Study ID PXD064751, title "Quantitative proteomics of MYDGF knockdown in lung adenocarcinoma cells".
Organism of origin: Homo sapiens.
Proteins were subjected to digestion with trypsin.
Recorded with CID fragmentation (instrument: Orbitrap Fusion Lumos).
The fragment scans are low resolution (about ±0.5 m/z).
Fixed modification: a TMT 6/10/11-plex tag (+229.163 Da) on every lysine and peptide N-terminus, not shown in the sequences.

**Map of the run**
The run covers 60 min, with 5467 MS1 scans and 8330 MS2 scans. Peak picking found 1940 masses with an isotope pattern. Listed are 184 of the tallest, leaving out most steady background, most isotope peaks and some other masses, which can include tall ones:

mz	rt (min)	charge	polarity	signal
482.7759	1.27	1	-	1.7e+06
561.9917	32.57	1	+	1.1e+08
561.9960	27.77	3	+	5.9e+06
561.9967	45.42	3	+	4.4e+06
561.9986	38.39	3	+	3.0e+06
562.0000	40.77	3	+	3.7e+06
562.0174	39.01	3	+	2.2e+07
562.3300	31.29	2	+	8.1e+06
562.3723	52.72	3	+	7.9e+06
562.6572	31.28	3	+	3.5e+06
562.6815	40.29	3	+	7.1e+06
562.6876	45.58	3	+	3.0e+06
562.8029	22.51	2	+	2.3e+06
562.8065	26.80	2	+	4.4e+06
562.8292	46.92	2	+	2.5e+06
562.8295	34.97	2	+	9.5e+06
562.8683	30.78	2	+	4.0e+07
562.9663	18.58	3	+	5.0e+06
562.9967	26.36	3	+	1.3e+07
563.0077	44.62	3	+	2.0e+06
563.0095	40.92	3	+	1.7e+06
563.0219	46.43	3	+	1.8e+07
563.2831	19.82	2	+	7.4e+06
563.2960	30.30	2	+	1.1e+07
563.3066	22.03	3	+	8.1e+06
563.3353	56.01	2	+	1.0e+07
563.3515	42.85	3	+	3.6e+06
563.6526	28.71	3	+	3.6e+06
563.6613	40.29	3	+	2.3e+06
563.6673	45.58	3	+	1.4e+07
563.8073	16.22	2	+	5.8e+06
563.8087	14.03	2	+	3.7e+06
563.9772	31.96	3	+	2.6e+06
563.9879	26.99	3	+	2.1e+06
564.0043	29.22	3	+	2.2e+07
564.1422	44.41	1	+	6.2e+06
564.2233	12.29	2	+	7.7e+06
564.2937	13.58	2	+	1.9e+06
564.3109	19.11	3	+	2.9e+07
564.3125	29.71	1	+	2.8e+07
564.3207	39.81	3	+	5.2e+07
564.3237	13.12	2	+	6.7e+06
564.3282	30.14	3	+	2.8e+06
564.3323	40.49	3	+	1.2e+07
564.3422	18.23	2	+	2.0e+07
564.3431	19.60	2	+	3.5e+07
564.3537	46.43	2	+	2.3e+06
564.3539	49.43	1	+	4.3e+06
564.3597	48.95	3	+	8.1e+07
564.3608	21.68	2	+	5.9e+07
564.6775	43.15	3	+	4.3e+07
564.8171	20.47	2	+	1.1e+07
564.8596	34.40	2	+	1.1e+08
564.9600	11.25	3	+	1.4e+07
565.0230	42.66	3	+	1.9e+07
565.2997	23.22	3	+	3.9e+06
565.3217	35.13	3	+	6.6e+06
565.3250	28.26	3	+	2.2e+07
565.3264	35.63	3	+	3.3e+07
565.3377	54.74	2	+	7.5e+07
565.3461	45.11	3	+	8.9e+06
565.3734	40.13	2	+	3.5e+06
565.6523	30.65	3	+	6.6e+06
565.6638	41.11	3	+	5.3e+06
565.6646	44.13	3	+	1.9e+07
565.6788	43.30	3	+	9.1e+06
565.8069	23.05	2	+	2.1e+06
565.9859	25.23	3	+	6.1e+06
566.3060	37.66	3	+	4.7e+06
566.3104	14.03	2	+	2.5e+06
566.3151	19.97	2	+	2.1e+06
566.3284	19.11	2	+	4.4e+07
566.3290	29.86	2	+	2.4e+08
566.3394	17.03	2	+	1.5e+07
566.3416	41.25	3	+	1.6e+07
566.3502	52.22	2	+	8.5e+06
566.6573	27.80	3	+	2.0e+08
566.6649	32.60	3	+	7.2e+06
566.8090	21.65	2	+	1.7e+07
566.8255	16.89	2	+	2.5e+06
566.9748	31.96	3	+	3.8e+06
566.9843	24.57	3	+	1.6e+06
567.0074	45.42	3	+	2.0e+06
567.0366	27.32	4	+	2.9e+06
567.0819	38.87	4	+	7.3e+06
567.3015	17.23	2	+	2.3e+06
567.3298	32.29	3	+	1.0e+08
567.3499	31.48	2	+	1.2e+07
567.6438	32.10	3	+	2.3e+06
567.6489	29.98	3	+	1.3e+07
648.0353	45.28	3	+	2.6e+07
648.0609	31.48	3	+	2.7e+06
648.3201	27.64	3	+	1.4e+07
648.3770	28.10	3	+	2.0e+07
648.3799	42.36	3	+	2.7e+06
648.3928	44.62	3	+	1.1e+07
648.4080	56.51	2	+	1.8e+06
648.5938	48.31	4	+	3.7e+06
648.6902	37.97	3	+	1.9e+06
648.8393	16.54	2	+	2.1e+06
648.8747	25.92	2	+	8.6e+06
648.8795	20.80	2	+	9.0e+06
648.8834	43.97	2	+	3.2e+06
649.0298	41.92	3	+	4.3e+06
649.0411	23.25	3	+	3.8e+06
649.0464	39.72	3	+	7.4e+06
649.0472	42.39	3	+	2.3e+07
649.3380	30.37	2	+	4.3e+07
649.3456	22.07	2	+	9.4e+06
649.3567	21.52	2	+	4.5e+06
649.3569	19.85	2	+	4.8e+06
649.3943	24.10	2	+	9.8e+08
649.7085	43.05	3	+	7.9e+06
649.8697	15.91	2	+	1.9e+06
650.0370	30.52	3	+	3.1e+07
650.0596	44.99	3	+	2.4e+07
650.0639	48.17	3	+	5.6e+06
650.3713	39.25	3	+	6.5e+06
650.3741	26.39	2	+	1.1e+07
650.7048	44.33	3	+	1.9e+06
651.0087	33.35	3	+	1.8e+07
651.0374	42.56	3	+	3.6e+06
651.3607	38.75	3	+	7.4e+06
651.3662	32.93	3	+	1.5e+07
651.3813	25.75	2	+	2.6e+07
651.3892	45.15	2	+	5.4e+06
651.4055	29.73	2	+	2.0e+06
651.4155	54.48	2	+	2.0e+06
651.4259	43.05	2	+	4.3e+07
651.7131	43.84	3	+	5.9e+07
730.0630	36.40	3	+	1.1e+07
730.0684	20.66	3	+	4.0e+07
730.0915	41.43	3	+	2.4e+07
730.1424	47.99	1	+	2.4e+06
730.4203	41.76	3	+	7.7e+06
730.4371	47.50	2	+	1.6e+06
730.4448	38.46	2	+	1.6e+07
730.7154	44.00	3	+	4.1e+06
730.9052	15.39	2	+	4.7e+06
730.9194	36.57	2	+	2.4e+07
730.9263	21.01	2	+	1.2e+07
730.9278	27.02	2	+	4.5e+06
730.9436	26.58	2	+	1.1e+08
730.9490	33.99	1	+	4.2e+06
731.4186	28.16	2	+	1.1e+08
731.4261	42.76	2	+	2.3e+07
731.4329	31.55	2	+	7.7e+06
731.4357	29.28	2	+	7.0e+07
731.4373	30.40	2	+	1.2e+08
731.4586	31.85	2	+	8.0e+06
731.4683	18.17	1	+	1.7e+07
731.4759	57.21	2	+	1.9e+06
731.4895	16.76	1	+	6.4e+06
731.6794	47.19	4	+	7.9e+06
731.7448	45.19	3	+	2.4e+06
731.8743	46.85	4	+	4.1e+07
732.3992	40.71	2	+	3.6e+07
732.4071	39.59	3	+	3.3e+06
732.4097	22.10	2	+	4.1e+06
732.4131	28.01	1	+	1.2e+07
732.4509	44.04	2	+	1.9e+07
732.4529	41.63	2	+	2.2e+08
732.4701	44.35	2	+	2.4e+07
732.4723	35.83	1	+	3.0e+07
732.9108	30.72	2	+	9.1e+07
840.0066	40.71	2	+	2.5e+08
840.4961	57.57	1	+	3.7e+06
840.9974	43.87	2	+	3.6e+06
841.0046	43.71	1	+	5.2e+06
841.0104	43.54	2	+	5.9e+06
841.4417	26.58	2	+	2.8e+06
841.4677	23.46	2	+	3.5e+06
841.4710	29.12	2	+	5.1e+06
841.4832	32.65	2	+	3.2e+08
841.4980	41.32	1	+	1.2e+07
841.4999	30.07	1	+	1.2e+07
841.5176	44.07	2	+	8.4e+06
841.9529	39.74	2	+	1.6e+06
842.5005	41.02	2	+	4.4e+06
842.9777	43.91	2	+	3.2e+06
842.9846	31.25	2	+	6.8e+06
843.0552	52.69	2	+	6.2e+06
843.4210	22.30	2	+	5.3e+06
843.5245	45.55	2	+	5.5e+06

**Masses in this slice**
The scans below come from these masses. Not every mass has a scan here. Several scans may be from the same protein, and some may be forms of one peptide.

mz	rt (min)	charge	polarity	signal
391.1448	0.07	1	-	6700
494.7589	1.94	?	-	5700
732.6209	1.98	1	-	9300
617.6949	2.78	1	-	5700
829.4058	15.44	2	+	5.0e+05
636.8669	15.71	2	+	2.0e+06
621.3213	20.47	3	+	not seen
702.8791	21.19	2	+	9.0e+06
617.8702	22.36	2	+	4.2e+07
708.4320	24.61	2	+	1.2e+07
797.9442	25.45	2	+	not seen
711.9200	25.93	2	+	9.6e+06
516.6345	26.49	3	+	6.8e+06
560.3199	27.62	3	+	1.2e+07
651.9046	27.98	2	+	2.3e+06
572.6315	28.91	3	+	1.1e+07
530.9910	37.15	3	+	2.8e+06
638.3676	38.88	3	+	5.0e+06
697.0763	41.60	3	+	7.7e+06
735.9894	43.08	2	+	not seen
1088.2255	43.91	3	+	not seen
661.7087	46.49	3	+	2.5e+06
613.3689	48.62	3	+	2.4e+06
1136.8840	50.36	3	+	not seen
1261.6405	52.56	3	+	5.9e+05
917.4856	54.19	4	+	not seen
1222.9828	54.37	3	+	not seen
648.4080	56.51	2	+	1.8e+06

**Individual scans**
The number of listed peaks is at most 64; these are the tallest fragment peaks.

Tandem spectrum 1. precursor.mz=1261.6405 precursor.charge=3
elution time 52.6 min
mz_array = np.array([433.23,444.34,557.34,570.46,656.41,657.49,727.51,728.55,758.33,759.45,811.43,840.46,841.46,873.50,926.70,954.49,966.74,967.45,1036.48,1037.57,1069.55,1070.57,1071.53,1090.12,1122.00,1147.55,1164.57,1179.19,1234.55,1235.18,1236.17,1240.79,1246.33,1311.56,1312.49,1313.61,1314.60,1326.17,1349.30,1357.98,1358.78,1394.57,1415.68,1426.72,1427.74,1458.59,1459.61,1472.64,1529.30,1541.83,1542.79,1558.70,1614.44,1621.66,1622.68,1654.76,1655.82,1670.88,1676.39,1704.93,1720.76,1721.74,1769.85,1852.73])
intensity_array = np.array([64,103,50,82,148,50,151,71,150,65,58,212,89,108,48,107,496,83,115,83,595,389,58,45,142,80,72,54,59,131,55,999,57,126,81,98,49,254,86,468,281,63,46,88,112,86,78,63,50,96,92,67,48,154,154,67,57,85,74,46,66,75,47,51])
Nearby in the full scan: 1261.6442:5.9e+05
Match: VDIVAINDPFIDLNYMVYM(+15.99)FQYDSTHGK
ID confidence: 98%
Could also be: -
Matched peaks: 1069.55 is b8, 966.74 is b15²⁺, 1357.98 is y20²⁺, 1070.57 is b8 isotope, 840.46 is b6, 1621.66 is y11, 1622.68 is y11 isotope, 727.51 is b5, 758.33 is y5, 656.41 is b4, 1122.00 is y16²⁺, 1311.56 is y9, 1036.48 is y7, 873.50 is y6, 954.49 is b7, 444.34 is b2, 1313.61 is b10, 1541.83 is b12, 1542.79 is b12 isotope, 841.46 is b6 isotope, 1426.72 is b11, 1458.59 is y10, 1037.57 is y7 isotope, 570.46 is y3, 1312.49 is y9 isotope, 1147.55 is y8-NH3, 1459.61 is y10 isotope, 1721.74 is y12 isotope, 1164.57 is y8, 728.55 is b5 isotope, 1654.76 is b13, 1720.76 is y12, 759.45 is y5 isotope, 433.23 is y2, 1472.64 is y22²⁺, 811.43 is y11²⁺, 1655.82 is b13 isotope, 1179.19 is y17²⁺, 557.34 is b3, 657.49 is b4 isotope, 1314.60 is b10 isotope

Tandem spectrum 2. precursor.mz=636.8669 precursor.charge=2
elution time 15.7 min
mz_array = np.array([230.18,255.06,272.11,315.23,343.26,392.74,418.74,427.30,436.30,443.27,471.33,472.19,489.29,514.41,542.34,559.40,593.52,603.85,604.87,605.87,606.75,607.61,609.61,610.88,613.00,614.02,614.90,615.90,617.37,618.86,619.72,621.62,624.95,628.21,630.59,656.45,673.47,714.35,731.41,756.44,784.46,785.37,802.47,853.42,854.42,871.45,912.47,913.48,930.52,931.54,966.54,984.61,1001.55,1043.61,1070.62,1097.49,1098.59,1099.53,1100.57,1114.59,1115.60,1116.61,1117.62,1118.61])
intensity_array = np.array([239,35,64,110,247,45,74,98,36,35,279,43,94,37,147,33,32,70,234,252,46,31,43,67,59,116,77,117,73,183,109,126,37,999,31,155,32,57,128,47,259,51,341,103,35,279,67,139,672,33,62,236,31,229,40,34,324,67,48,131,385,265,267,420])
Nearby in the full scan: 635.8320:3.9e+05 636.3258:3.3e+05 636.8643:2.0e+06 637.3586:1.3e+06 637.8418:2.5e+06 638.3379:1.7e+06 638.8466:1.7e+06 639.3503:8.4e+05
Match: LQANQSLNR
ID confidence: 99%
Could also be: -
Matched peaks: 628.21 is p-H2O²⁺, 930.52 is y8, 802.47 is y7, 1098.59 is b8, 471.33 is b2, 871.45 is b6, 784.46 is b5, 343.26 is b1, 984.61 is b7, 656.45 is b4, 542.34 is b3, 913.48 is y8-NH3, 731.41 is y6, 315.23 is a1, 853.42 is b6-H2O, 489.29 is y4, 617.37 is y5, 1099.53 is b8 isotope, 912.47 is y8-H2O, 272.11 is y2-NH3, 966.54 is b7-H2O, 714.35 is y6-NH3, 756.44 is a5, 1070.62 is a8, 514.41 is a3, 443.27 is a2, 931.54 is y8 isotope

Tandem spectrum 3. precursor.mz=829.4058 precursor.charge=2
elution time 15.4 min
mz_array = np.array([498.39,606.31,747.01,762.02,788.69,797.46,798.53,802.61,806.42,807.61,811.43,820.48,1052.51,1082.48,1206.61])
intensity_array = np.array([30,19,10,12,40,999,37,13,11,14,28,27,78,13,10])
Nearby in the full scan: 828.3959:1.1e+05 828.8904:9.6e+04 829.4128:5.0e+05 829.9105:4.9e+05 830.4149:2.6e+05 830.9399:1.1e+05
Match: GM(+15.99)AAAGNYAW(+31.99)VNR
ID confidence: 35%
Could also be: -
Matched peaks: 1052.51 is b9, 820.48 is p-H2O²⁺, 606.31 is y4

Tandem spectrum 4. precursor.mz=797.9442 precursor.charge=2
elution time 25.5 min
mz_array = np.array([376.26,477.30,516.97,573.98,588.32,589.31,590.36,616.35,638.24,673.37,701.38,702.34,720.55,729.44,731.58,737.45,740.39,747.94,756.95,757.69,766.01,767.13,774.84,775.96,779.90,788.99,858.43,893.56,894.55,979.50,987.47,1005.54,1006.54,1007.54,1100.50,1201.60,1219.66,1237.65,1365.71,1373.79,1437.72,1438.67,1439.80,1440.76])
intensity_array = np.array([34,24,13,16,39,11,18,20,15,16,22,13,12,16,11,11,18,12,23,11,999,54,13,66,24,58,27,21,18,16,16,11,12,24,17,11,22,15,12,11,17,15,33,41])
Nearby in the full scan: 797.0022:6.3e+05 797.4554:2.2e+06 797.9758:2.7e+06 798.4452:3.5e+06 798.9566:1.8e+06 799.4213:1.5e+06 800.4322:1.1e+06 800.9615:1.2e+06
Match: EQELEM(+15.99)TIK
ID confidence: 90%
Could also be: -
Matched peaks: 788.99 is p-H2O²⁺, 588.32 is a3, 376.26 is y1, 858.43 is b5, 701.38 is a4, 729.44 is b4

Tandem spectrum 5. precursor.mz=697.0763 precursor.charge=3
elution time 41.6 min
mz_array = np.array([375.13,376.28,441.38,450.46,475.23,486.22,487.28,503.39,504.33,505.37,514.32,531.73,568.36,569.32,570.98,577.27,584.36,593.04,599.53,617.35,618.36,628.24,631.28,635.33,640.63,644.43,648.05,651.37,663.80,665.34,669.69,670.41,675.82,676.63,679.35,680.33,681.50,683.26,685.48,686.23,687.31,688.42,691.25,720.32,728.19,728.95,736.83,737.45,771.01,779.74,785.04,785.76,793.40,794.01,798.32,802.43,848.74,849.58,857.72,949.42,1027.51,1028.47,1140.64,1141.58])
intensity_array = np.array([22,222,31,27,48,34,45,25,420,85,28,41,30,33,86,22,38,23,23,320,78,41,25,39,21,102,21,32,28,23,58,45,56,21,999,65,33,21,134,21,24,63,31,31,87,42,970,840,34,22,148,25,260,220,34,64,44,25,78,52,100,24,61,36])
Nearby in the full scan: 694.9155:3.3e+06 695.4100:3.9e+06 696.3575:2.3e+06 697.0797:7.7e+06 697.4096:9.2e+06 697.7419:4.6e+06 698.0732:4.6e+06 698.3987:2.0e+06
Match: LLLDNTQIM(+15.99)NALQK
ID confidence: 99%
Could also be: -
Matched peaks: 736.83 is b11²⁺, 504.33 is y2, 617.35 is y3, 793.40 is b12²⁺, 376.28 is y1, 644.43 is b9²⁺, 1027.51 is b7, 728.19 is b11-H2O²⁺, 570.98 is b8²⁺, 505.37 is y2 isotope, 618.36 is y3 isotope, 802.43 is y5, 688.42 is y4, 1140.64 is b8, 949.42 is y6, 487.28 is y2-NH3, 670.41 is y4-H2O, 531.73 is y7²⁺, 1141.58 is b8 isotope, 569.32 is b3, 1028.47 is b7 isotope

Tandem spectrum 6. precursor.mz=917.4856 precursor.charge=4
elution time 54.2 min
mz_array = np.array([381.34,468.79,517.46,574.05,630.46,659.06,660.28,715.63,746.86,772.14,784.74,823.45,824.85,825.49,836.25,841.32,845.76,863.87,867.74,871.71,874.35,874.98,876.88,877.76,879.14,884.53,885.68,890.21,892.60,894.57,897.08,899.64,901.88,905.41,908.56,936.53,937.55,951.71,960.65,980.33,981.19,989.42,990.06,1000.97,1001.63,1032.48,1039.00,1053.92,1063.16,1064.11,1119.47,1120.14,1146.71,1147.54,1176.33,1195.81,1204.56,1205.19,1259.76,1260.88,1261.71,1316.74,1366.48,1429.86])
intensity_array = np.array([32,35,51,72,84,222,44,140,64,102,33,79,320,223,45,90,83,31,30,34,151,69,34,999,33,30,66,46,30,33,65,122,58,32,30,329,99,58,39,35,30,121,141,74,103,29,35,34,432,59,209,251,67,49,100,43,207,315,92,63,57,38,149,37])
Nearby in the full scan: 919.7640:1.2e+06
Match: VAM(+15.99)LYLPLIGIIM(+15.99)ETVPQLYDFTETHNQR
ID confidence: 99%
Could also be: -
Matched peaks: 1063.16 is y17²⁺, 936.53 is b6, 824.85 is y13²⁺, 659.06 is b10²⁺, 1119.47 is y18²⁺, 1204.56 is y20²⁺, 874.35 is y14²⁺, 1366.48 is y23²⁺, 715.63 is b11²⁺, 989.42 is y16²⁺, 772.14 is b12²⁺, 1176.33 is y19²⁺, 937.55 is b6 isotope, 1259.76 is b9, 841.32 is y21³⁺, 630.46 is b9²⁺, 845.76 is b13²⁺, 823.45 is b5, 1146.71 is b8, 960.65 is b15²⁺, 1316.74 is b10, 1429.86 is b11, 1032.48 is y8

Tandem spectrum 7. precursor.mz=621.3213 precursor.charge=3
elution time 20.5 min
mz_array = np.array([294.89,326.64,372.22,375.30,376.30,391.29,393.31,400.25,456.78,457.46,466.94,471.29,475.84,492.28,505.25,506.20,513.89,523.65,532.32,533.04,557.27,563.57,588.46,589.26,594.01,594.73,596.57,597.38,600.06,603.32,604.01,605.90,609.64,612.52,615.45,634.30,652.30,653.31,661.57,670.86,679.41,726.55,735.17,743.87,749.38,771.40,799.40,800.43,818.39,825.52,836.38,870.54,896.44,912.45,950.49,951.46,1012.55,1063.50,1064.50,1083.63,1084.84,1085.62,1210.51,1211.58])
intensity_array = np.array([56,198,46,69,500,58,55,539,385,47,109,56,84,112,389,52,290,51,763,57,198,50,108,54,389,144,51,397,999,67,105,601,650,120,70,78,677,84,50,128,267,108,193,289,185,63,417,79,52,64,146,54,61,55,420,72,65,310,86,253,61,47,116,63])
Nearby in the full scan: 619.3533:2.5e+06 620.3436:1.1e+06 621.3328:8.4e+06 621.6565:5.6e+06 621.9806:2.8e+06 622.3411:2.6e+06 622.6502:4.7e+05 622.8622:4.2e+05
Match: YVEQSNLM(+15.99)M(+15.99)EK
ID confidence: 99%
Could also be: -
Matched peaks: 532.32 is b7²⁺, 652.30 is y3, 605.90 is b8²⁺, 400.25 is y4²⁺, 376.30 is y1, 950.49 is b6, 799.40 is y4, 505.25 is y2, 456.78 is y5²⁺, 1063.50 is b7, 513.89 is y6²⁺, 743.87 is b10²⁺, 679.41 is b9²⁺, 557.27 is y7²⁺, 326.64 is y3²⁺, 749.38 is b4, 836.38 is b5, 1210.51 is b8, 492.28 is b2, 466.94 is b6-H2O²⁺, 726.55 is y10-H2O²⁺, 1064.50 is b7 isotope, 475.84 is b6²⁺, 653.31 is y3 isotope, 800.43 is y4 isotope, 634.30 is y3-H2O, 951.46 is b6 isotope, 603.32 is b3-H2O, 1211.58 is b8 isotope, 912.45 is y5, 393.31 is b1, 818.39 is b5-H2O, 506.20 is y2 isotope

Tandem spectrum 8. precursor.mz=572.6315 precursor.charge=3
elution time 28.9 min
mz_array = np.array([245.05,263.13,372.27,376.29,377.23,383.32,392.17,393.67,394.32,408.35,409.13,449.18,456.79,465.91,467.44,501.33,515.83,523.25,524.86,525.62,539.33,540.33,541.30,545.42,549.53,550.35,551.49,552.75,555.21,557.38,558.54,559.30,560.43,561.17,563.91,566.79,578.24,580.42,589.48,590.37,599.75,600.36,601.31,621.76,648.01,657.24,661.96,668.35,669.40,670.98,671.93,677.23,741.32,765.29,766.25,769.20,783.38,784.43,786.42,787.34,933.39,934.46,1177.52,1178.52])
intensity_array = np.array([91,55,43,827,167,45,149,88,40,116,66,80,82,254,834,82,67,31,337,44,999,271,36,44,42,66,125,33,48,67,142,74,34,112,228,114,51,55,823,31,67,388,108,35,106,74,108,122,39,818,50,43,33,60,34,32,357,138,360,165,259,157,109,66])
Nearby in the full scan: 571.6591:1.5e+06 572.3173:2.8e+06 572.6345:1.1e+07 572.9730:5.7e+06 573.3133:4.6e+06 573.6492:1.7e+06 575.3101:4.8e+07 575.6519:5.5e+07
Match: AAEVWM(+15.99)DEYK
ID confidence: 99%
Could also be: -
Matched peaks: 539.33 is y2, 467.44 is b6²⁺, 376.29 is y1, 589.48 is b8²⁺, 670.98 is b9²⁺, 600.36 is b4, 786.42 is b5, 783.38 is y4, 524.86 is b7²⁺, 540.33 is y2 isotope, 933.39 is b6, 465.91 is y5²⁺, 377.23 is y1 isotope, 787.34 is b5 isotope, 934.46 is b6 isotope, 392.17 is y4²⁺, 784.43 is y4 isotope, 668.35 is y3, 566.79 is p-H2O³⁺, 1177.52 is b8, 661.96 is b9-H2O²⁺, 601.31 is b4 isotope, 393.67 is b5²⁺, 456.79 is y5-H2O²⁺, 501.33 is b3, 515.83 is b7-H2O²⁺, 1178.52 is b8 isotope, 765.29 is y4-H2O, 580.42 is b8-H2O²⁺, 372.27 is b2, 669.40 is y3 isotope, 766.25 is y4-H2O isotope

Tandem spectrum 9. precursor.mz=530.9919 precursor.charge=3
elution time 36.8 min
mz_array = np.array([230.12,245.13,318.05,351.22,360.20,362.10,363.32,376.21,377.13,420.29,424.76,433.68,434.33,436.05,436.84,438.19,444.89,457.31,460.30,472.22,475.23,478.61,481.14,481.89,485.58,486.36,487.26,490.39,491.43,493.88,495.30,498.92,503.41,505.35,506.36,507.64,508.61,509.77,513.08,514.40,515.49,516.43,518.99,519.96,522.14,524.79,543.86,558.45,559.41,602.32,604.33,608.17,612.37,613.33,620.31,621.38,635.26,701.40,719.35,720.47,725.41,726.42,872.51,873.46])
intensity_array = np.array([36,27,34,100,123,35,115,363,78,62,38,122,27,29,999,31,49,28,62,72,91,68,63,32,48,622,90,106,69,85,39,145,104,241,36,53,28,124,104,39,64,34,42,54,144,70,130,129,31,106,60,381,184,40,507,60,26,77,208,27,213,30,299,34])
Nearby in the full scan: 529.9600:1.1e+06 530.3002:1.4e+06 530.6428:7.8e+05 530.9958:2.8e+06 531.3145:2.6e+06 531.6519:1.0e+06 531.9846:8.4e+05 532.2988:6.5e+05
Match: GIVILM(+15.99)VDEK
ID confidence: 99%
Could also be: -
Matched peaks: 436.84 is b6²⁺, 486.36 is b7²⁺, 620.31 is y3, 608.17 is b9²⁺, 376.21 is y1, 872.51 is b6, 505.35 is y2, 725.41 is b5, 719.35 is y4, 612.37 is b4, 543.86 is b8²⁺, 360.20 is y4²⁺, 433.68 is y5²⁺, 363.32 is b5²⁺, 490.39 is y6²⁺, 602.32 is y3-H2O, 377.13 is y1 isotope, 621.38 is y3 isotope, 613.33 is b4 isotope, 506.36 is y2 isotope, 873.46 is b6 isotope, 726.42 is b5 isotope, 720.47 is y4 isotope

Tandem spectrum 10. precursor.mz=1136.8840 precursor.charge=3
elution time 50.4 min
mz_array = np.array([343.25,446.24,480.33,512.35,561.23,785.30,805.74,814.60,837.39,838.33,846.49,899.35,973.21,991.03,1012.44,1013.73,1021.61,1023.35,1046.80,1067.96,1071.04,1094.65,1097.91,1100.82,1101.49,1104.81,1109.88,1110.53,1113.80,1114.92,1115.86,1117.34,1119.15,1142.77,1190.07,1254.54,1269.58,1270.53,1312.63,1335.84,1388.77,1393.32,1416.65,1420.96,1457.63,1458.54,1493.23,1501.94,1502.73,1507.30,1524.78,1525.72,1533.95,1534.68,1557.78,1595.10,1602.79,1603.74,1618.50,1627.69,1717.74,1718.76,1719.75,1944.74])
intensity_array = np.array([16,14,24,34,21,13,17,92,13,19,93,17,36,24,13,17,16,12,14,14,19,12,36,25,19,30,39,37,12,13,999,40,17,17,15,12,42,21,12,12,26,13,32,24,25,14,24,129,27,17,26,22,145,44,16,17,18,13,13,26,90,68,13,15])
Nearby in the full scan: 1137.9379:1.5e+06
Match: LPESENLQEFWDNLIGGVDM(+15.99)VTDDDRR
ID confidence: 99%
Could also be: -
Matched peaks: 1533.95 is y26²⁺, 846.49 is y15²⁺, 1717.74 is b12, 1718.76 is b12 isotope, 1269.58 is b9, 973.21 is b14²⁺, 512.35 is y8²⁺, 1416.65 is b10, 1388.77 is a10, 1524.78 is y26-H2O²⁺, 1420.96 is y24²⁺, 1270.53 is b9 isotope, 561.23 is y4

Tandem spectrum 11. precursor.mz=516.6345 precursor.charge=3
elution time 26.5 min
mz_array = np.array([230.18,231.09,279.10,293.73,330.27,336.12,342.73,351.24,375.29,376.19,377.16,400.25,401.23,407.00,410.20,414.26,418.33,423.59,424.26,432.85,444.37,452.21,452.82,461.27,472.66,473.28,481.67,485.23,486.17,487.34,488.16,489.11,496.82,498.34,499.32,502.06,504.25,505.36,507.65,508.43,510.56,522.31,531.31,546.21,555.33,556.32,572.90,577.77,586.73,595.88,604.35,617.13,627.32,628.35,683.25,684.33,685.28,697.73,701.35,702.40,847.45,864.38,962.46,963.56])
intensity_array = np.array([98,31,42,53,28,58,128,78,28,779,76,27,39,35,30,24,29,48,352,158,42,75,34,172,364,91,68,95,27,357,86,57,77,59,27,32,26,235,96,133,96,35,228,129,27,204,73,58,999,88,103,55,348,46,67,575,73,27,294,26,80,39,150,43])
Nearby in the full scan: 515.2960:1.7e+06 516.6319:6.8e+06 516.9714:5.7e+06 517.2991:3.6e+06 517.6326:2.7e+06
Match: ALAAAGYD(-18.01)VEK
ID confidence: 60%
Could also be: ALAAAGYDVE(-18.01)K [25%]
Matched peaks (first sequence): 586.73 is b10²⁺, 376.19 is y1, 684.33 is b6, 472.66 is b8²⁺, 424.26 is b7²⁺, 627.32 is b5, 701.35 is y4, 505.36 is y2, 556.32 is b4, 461.27 is y6²⁺, 432.85 is y5²⁺, 342.73 is b6²⁺, 604.35 is y3, 510.56 is p-H2O³⁺, 485.23 is b3, 847.45 is b7, 496.82 is y7²⁺, 377.16 is y1 isotope, 685.28 is b6 isotope, 628.35 is b5 isotope, 864.38 is y5, 522.31 is b9²⁺, 486.17 is b3 isotope, 702.40 is y4 isotope, 414.26 is b2

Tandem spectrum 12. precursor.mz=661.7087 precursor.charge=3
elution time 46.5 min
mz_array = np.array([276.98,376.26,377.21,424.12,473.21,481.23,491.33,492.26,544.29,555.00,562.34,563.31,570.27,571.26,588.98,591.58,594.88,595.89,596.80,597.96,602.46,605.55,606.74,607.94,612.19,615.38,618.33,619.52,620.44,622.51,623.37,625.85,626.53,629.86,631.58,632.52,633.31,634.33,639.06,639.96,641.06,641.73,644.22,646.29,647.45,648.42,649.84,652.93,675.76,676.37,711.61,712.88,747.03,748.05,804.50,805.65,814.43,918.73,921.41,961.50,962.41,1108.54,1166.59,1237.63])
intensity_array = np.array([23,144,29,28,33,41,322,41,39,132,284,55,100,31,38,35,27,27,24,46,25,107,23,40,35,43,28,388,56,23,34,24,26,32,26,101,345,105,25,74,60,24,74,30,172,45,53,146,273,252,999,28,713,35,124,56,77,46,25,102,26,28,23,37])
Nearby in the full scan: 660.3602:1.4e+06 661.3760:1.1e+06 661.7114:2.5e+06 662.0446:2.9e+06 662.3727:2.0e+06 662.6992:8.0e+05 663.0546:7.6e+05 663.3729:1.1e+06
Match: ILNPFFM(+15.99)EIAADK
ID confidence: 99%
Could also be: -
Matched peaks: 711.61 is b10²⁺, 747.03 is b11²⁺, 619.52 is b8²⁺, 633.31 is y4, 491.33 is y2, 562.34 is y3, 675.76 is b9²⁺, 376.26 is y1, 555.00 is b7²⁺, 804.50 is b12²⁺, 634.33 is y4 isotope, 961.50 is b6, 570.27 is b3, 814.43 is b5, 563.31 is y3 isotope, 615.38 is y4-H2O, 481.23 is b6²⁺, 492.26 is y2 isotope, 544.29 is y3-H2O, 1237.63 is b8, 473.21 is y2-H2O, 571.26 is b3 isotope, 377.21 is y1 isotope, 1108.54 is b7, 962.41 is b6 isotope

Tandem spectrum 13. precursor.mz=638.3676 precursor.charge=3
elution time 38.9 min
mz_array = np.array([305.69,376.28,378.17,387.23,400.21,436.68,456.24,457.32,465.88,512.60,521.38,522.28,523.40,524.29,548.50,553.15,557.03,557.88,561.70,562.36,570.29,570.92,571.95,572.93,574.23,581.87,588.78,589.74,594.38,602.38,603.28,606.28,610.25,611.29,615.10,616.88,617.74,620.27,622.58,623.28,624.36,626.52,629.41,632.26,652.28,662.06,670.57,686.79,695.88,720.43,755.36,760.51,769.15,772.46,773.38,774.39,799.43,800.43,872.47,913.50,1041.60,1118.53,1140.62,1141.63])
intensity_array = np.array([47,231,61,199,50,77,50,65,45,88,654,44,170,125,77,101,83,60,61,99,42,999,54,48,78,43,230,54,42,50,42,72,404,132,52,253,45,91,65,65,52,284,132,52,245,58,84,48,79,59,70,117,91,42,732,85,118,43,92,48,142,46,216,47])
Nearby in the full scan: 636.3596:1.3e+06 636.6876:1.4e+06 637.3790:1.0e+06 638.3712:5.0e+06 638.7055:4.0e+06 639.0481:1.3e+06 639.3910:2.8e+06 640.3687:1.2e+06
Match: ILTLENQVYSM(+15.99)K
ID confidence: 99%
Could also be: -
Matched peaks: 570.92 is b8²⁺, 773.38 is y4, 521.38 is b7²⁺, 610.25 is y3, 652.28 is b9²⁺, 376.28 is y1, 1140.62 is b8, 387.23 is y4²⁺, 523.40 is y2, 1041.60 is b7, 611.29 is y3 isotope, 799.43 is b5, 760.51 is b11-H2O²⁺, 872.47 is y5, 774.39 is y4 isotope, 670.57 is b4 or y9-NH3²⁺, 695.88 is b10²⁺, 436.68 is y5²⁺, 755.36 is y4-H2O, 457.32 is b6²⁺, 456.24 is b2, 913.50 is b6, 305.69 is y3²⁺, 1141.63 is b8 isotope, 800.43 is b5 isotope

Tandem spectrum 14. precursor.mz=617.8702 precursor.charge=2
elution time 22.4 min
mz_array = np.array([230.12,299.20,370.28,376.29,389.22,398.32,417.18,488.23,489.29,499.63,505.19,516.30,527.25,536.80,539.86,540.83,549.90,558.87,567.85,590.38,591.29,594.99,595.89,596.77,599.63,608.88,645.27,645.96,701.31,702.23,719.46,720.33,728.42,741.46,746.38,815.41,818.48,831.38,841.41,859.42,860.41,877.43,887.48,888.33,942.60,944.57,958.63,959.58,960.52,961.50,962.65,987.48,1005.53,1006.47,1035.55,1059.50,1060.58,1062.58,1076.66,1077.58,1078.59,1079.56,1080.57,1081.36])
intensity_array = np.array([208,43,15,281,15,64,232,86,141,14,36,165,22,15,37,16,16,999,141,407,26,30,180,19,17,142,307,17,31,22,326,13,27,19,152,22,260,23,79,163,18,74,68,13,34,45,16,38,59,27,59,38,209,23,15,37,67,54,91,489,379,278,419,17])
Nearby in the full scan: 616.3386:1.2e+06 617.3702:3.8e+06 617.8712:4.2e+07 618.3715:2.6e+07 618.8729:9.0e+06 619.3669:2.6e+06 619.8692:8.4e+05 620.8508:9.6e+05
Match: no peptide assigned

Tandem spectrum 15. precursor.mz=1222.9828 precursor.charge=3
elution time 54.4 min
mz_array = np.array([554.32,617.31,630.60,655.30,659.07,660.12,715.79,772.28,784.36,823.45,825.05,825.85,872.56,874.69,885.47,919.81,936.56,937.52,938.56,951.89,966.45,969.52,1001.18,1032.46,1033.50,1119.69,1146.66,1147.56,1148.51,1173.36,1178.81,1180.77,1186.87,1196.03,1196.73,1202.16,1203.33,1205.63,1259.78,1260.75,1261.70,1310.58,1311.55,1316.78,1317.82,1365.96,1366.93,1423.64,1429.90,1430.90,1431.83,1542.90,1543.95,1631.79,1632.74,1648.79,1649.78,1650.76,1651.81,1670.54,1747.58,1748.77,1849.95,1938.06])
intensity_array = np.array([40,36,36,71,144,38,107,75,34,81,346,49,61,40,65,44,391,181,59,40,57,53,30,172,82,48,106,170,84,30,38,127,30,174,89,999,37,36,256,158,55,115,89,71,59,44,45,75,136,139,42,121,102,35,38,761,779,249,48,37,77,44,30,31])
The same neutral mass as scan 6, at another charge and at about the same time. Recurring here: scan 6's b9, b10, b10²⁺, b11, y8, y13²⁺, y14²⁺ and y18²⁺.
Match: VAM(+15.99)LYLPLIGIIM(+15.99)ETVPQLYDFTETHNQR
ID confidence: 99%
Could also be: -
Matched peaks: 1649.78 is y13 isotope, 1648.79 is y13, 936.56 is b6, 825.05 is y13²⁺, 1259.78 is b9, 937.52 is b6 isotope, 1196.03 is y20-NH3²⁺ or y20-H2O²⁺, 1032.46 is y8, 1147.56 is y9, 659.07 is b10²⁺, 1430.90 is b11 isotope, 1429.90 is b11, 1542.90 is b12, 1310.58 is y10, 1146.66 is b8, 1543.95 is b12 isotope, 1311.55 is y10 isotope, 1148.51 is y9 isotope, 1033.50 is y8 isotope, 823.45 is b5, 1423.64 is y11, 1316.78 is b10, 655.30 is y5, 885.47 is y7, 1119.69 is y18²⁺, 554.32 is y4, 874.69 is y14²⁺, 1632.74 is y13-NH3 isotope, 1631.79 is y13-NH3, 784.36 is y6, 1001.18 is b16-H2O²⁺

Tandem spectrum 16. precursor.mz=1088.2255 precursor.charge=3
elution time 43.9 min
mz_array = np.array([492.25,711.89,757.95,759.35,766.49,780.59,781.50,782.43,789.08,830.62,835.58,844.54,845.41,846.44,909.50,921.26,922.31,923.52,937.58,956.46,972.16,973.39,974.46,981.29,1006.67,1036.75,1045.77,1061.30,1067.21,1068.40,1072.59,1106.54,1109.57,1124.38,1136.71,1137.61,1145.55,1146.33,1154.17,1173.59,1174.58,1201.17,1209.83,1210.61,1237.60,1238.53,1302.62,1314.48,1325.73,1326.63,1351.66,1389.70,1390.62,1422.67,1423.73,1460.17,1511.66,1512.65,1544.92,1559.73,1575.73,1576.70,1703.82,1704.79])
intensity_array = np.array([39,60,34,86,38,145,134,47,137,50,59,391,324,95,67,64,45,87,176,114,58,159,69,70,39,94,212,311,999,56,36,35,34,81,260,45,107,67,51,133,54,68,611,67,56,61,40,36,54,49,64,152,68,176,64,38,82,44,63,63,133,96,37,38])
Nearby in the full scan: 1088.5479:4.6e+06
Match: DFPGIYTTINAHQWSETVQPIM(+15.99)EALR
ID confidence: 99%
Could also be: -
Matched peaks: 1209.83 is b19²⁺, 844.54 is b13²⁺, 845.41 is y7, 1136.71 is b18-H2O²⁺, 1045.77 is b16²⁺, 937.58 is b14²⁺, 1422.67 is b11, 973.39 is y8, 1389.70 is y12, 780.59 is b12²⁺, 1575.73 is y13, 1173.59 is y10, 956.46 is y16²⁺ or y8-NH3, 1145.55 is b18²⁺, 1576.70 is y13 isotope, 846.44 is y7 isotope, 1036.75 is b16-H2O²⁺ or b16-NH3²⁺, 759.35 is b5, 1124.38 is b8, 974.46 is y8 isotope, 1390.62 is y12 isotope, 1423.73 is b11 isotope, 1351.66 is b10, 1544.92 is b25²⁺, 1559.73 is b12, 1237.60 is b9, 1174.58 is y10 isotope, 1302.62 is y11, 492.25 is b2, 1460.17 is y25²⁺, 1704.79 is y14 isotope, 1703.82 is y14, 1072.59 is y9, 1106.54 is b8-H2O

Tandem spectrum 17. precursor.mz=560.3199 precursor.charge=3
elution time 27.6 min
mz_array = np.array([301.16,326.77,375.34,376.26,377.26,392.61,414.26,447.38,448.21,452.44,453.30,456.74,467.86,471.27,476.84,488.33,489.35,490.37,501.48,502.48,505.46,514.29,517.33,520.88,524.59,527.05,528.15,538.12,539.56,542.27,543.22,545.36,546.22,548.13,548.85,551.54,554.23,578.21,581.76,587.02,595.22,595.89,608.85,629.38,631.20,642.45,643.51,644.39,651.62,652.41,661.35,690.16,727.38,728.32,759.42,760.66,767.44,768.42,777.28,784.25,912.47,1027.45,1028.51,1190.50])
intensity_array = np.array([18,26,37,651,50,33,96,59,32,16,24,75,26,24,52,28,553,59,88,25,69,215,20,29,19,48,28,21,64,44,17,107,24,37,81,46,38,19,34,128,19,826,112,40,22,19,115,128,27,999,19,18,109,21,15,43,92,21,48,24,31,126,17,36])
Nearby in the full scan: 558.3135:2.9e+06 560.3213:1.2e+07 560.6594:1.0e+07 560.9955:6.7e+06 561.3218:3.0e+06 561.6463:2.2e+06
Match: IASPEGQDYLK
ID confidence: 99%
Could also be: -
Matched peaks: 652.41 is y3, 595.89 is b9²⁺, 376.26 is y1, 489.35 is y2, 514.29 is b8²⁺, 587.02 is b9-H2O²⁺, 1027.45 is b8, 643.51 is b10-H2O²⁺, 727.38 is b5, 414.26 is b2, 767.44 is y4, 501.48 is b3, 456.74 is b7²⁺, 490.37 is y2 isotope, 476.84 is y6²⁺, 377.26 is y1 isotope, 1190.50 is b9, 912.47 is b7, 326.77 is y3²⁺, 502.48 is b3 isotope, 768.42 is y4 isotope, 728.32 is b5 isotope, 1028.51 is b8 isotope

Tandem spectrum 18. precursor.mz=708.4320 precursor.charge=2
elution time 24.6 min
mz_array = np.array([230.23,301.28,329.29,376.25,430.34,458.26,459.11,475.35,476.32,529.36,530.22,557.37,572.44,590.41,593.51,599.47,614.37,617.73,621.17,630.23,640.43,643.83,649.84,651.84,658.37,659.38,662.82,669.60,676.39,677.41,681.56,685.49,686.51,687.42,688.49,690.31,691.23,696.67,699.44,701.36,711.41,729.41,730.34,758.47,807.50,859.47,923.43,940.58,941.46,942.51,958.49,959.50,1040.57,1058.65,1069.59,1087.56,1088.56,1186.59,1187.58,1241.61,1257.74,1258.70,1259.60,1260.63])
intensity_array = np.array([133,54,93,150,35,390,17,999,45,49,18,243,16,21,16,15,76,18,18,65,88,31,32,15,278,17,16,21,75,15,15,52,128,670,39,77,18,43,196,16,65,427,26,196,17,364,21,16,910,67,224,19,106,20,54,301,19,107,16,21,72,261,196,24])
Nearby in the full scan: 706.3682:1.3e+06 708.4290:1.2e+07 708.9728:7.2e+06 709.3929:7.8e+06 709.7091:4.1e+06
Match: VEVTAPDVK
ID confidence: 99%
Could also be: -
Matched peaks: 475.35 is y2, 941.46 is b7, 687.42 is y4, 729.41 is b5, 458.26 is b2, 859.47 is y6, 1087.56 is y8, 658.37 is b4, 557.37 is b3, 958.49 is y7, 699.44 is p-H2O²⁺, 758.47 is y5, 376.25 is y1, 1040.57 is b8, 329.29 is b1, 640.43 is b4-H2O, 942.51 is b7 isotope, 711.41 is b5-H2O, 1069.59 is y8-H2O, 301.28 is a1, 529.36 is a3, 476.32 is y2 isotope, 688.49 is y4 isotope, 730.34 is b5 isotope, 923.43 is b7-H2O, 590.41 is y3, 959.50 is y7 isotope, 1088.56 is y8 isotope, 459.11 is b2 isotope, 659.38 is b4 isotope, 940.58 is y7-H2O

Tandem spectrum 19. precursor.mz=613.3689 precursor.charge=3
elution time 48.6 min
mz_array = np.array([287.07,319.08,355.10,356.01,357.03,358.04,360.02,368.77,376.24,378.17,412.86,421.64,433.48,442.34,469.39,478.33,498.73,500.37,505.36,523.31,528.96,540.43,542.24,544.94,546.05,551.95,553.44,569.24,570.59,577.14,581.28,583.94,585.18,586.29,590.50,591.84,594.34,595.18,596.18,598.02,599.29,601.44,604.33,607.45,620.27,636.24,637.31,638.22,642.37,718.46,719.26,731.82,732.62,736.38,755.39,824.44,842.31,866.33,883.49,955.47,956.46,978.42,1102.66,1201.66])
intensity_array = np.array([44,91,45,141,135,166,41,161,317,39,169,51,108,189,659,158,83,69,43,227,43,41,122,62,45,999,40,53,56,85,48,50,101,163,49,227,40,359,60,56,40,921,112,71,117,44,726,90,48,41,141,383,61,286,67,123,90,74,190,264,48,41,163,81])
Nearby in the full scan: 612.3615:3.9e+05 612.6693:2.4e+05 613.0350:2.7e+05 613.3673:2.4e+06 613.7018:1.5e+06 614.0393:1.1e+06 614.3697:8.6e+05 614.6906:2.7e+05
Match: GLEILSLFVNM(+15.99)K
ID confidence: 99%
Could also be: -
Matched peaks: 551.95 is b8²⁺, 601.44 is b9²⁺, 637.31 is y3, 469.39 is b7-H2O²⁺, 731.82 is b11²⁺, 376.24 is y1, 736.38 is y4, 955.47 is b7, 523.31 is y2, 883.49 is y5, 442.34 is y5²⁺, 412.86 is b6-H2O²⁺, 1102.66 is b8, 368.77 is y4²⁺, 478.33 is b7²⁺, 824.44 is b6-H2O, 542.24 is y7²⁺, 620.27 is y3-NH3, 319.08 is y3²⁺, 638.22 is y3 isotope, 498.73 is y6²⁺, 1201.66 is b9, 755.39 is b5, 421.64 is b6²⁺, 642.37 is b4, 956.46 is b7 isotope, 287.07 is b1, 505.36 is y2-H2O, 718.46 is y4-H2O

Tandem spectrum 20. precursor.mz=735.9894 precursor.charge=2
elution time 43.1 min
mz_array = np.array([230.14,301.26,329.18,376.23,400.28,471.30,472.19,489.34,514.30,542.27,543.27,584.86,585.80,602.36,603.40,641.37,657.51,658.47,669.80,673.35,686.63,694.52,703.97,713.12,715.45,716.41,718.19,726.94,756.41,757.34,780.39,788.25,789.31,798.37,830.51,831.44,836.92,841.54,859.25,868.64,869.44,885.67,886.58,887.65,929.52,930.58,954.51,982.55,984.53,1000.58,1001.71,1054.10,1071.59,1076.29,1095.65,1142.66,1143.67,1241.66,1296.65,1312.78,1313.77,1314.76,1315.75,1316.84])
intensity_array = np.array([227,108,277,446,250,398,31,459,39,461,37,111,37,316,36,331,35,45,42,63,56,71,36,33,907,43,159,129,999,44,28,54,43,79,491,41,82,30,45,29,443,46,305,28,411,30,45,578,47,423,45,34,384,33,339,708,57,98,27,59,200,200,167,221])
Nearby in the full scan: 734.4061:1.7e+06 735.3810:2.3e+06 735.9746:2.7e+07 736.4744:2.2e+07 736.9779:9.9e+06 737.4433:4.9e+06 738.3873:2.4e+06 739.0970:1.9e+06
Match: VAAAVDLIIK
ID confidence: 99%
Could also be: -
Matched peaks: 756.41 is b6, 715.45 is y4, 1142.66 is y9, 982.55 is b8, 830.51 is y5, 542.27 is b4, 489.34 is y2, 376.23 is y1, 869.44 is b7, 1000.58 is y7, 929.52 is y6, 471.30 is b3, 1071.59 is y8, 1095.65 is b9, 641.37 is b5, 602.36 is y3, 329.18 is b1, 400.28 is b2, 726.94 is p-H2O²⁺, 301.26 is a1, 1143.67 is y9 isotope, 1001.71 is y7 isotope, 954.51 is a8, 757.34 is b6 isotope, 716.41 is y4 isotope, 831.44 is y5 isotope, 514.30 is a4, 543.27 is b4 isotope, 603.40 is y3 isotope, 841.54 is a7, 930.58 is y6 isotope

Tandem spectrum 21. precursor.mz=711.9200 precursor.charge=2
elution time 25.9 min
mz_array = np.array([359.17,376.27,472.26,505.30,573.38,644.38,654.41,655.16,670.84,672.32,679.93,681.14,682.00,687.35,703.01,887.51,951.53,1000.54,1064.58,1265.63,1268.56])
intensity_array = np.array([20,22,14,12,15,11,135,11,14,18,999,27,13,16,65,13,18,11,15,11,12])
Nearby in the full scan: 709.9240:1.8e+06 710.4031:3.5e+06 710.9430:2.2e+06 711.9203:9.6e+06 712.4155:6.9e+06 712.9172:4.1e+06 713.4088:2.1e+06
Match: EITVM(+15.99)VEK
ID confidence: 99%
Could also be: -
Matched peaks: 654.41 is b4-H2O, 703.01 is p-H2O²⁺, 376.27 is y1, 359.17 is b1, 472.26 is b2, 505.30 is y2

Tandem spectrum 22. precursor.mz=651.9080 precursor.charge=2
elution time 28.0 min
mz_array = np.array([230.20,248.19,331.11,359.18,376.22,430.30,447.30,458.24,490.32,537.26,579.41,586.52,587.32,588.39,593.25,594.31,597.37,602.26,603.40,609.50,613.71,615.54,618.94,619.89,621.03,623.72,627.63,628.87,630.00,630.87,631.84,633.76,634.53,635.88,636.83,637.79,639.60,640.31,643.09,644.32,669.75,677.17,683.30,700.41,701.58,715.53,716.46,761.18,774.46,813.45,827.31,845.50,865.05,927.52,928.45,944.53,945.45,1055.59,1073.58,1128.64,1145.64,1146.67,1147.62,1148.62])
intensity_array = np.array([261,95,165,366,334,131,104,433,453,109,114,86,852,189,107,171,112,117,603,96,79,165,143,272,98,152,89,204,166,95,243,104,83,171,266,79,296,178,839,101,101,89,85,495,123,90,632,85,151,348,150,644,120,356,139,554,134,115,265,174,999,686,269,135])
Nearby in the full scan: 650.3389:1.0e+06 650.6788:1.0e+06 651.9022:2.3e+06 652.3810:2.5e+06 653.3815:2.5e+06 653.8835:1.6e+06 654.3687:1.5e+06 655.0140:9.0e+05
Match: EVEILNK
ID confidence: 99%
Could also be: -
Matched peaks: 587.32 is b3, 643.09 is p-H2O²⁺, 845.50 is y5, 716.46 is y4, 603.40 is y3, 944.53 is y6, 700.41 is b4, 490.32 is y2, 458.24 is b2, 359.18 is b1, 927.52 is b6, 813.45 is b5, 376.22 is y1, 588.39 is b3 isotope, 331.11 is a1, 928.45 is b6 isotope, 945.45 is y6 isotope, 430.30 is a2, 701.58 is b4 isotope

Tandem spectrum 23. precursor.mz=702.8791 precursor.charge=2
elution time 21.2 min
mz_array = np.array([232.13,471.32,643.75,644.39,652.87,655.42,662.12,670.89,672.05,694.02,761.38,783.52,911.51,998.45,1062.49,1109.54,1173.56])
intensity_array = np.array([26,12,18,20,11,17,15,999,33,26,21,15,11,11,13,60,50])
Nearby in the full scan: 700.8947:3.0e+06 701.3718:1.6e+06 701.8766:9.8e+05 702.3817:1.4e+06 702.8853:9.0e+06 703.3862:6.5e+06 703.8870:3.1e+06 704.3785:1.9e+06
Match: LQALQQM(+15.99)DGR
ID confidence: 90%
Could also be: -
Matched peaks: 1173.56 is b8, 232.13 is y2, 694.02 is p-H2O²⁺, 655.42 is b4, 783.52 is b5, 471.32 is b2, 911.51 is b6

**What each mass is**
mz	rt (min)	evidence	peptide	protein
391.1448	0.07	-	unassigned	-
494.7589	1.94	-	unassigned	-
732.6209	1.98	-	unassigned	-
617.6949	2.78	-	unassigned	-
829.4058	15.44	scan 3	GM(+15.99)AAAGNYAW(+31.99)VNR (only a guess)	RTCB, if the peptide is right
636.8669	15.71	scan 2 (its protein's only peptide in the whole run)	LQANQSLNR	TOP3A (rests on one peptide)
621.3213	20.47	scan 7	YVEQSNLM(+15.99)M(+15.99)EK	FKBP15
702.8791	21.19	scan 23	LQALQQM(+15.99)DGR	GOLGA4
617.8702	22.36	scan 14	unassigned	-
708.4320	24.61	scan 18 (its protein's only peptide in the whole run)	VEVTAPDVK	AHNAK2 (rests on one peptide)
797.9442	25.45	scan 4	EQELEM(+15.99)TIK	GOLGA4
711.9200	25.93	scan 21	EITVM(+15.99)VEK	GOLGA4
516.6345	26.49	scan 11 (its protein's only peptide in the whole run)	ALAAAGYD(-18.01)VEK (site uncertain)	H1-4 (or a close relative) (rests on one peptide)
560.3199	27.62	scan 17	IASPEGQDYLK	RTCB
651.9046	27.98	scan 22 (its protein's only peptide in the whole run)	EVEILNK	RAPGEF1 (rests on one peptide)
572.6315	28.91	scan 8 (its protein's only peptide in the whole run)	AAEVWM(+15.99)DEYK	GALNT2 (or a close relative) (rests on one peptide)
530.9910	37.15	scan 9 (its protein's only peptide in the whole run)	GIVILM(+15.99)VDEK	MTREX (rests on one peptide)
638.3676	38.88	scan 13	ILTLENQVYSM(+15.99)K	GOLGA4
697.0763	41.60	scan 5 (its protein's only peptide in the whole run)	LLLDNTQIM(+15.99)NALQK	ORC4 (rests on one peptide)
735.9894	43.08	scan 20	VAAAVDLIIK	FASN
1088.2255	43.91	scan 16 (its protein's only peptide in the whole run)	DFPGIYTTINAHQWSETVQPIM(+15.99)EALR	COPS8 (rests on one peptide)
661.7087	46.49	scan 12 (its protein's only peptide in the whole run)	ILNPFFM(+15.99)EIAADK	ST3GAL4 (rests on one peptide)
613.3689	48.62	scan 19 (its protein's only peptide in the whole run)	GLEILSLFVNM(+15.99)K	APAF1 (rests on one peptide)
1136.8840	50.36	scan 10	LPESENLQEFWDNLIGGVDM(+15.99)VTDDDRR	FASN
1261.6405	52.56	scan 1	VDIVAINDPFIDLNYMVYM(+15.99)FQYDSTHGK	GAPDH
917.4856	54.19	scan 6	VAM(+15.99)LYLPLIGIIM(+15.99)ETVPQLYDFTETHNQR	DOCK7
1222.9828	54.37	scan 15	VAM(+15.99)LYLPLIGIIM(+15.99)ETVPQLYDFTETHNQR	DOCK7
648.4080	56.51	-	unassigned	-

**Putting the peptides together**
- Scans 4, 13, 21 and 23: 4 peptides of Golgin subfamily A member 4 (GOLGA4, Q13439). These scans cover residues 604-611, 1587-1598, 1884-1893 and 2009-2017 of its 2230 residues.
- Scans 10 and 20: 2 peptides of Fatty acid synthase (FASN, P49327). These scans cover residues 13-39 and 2397-2406 of its 2511 residues.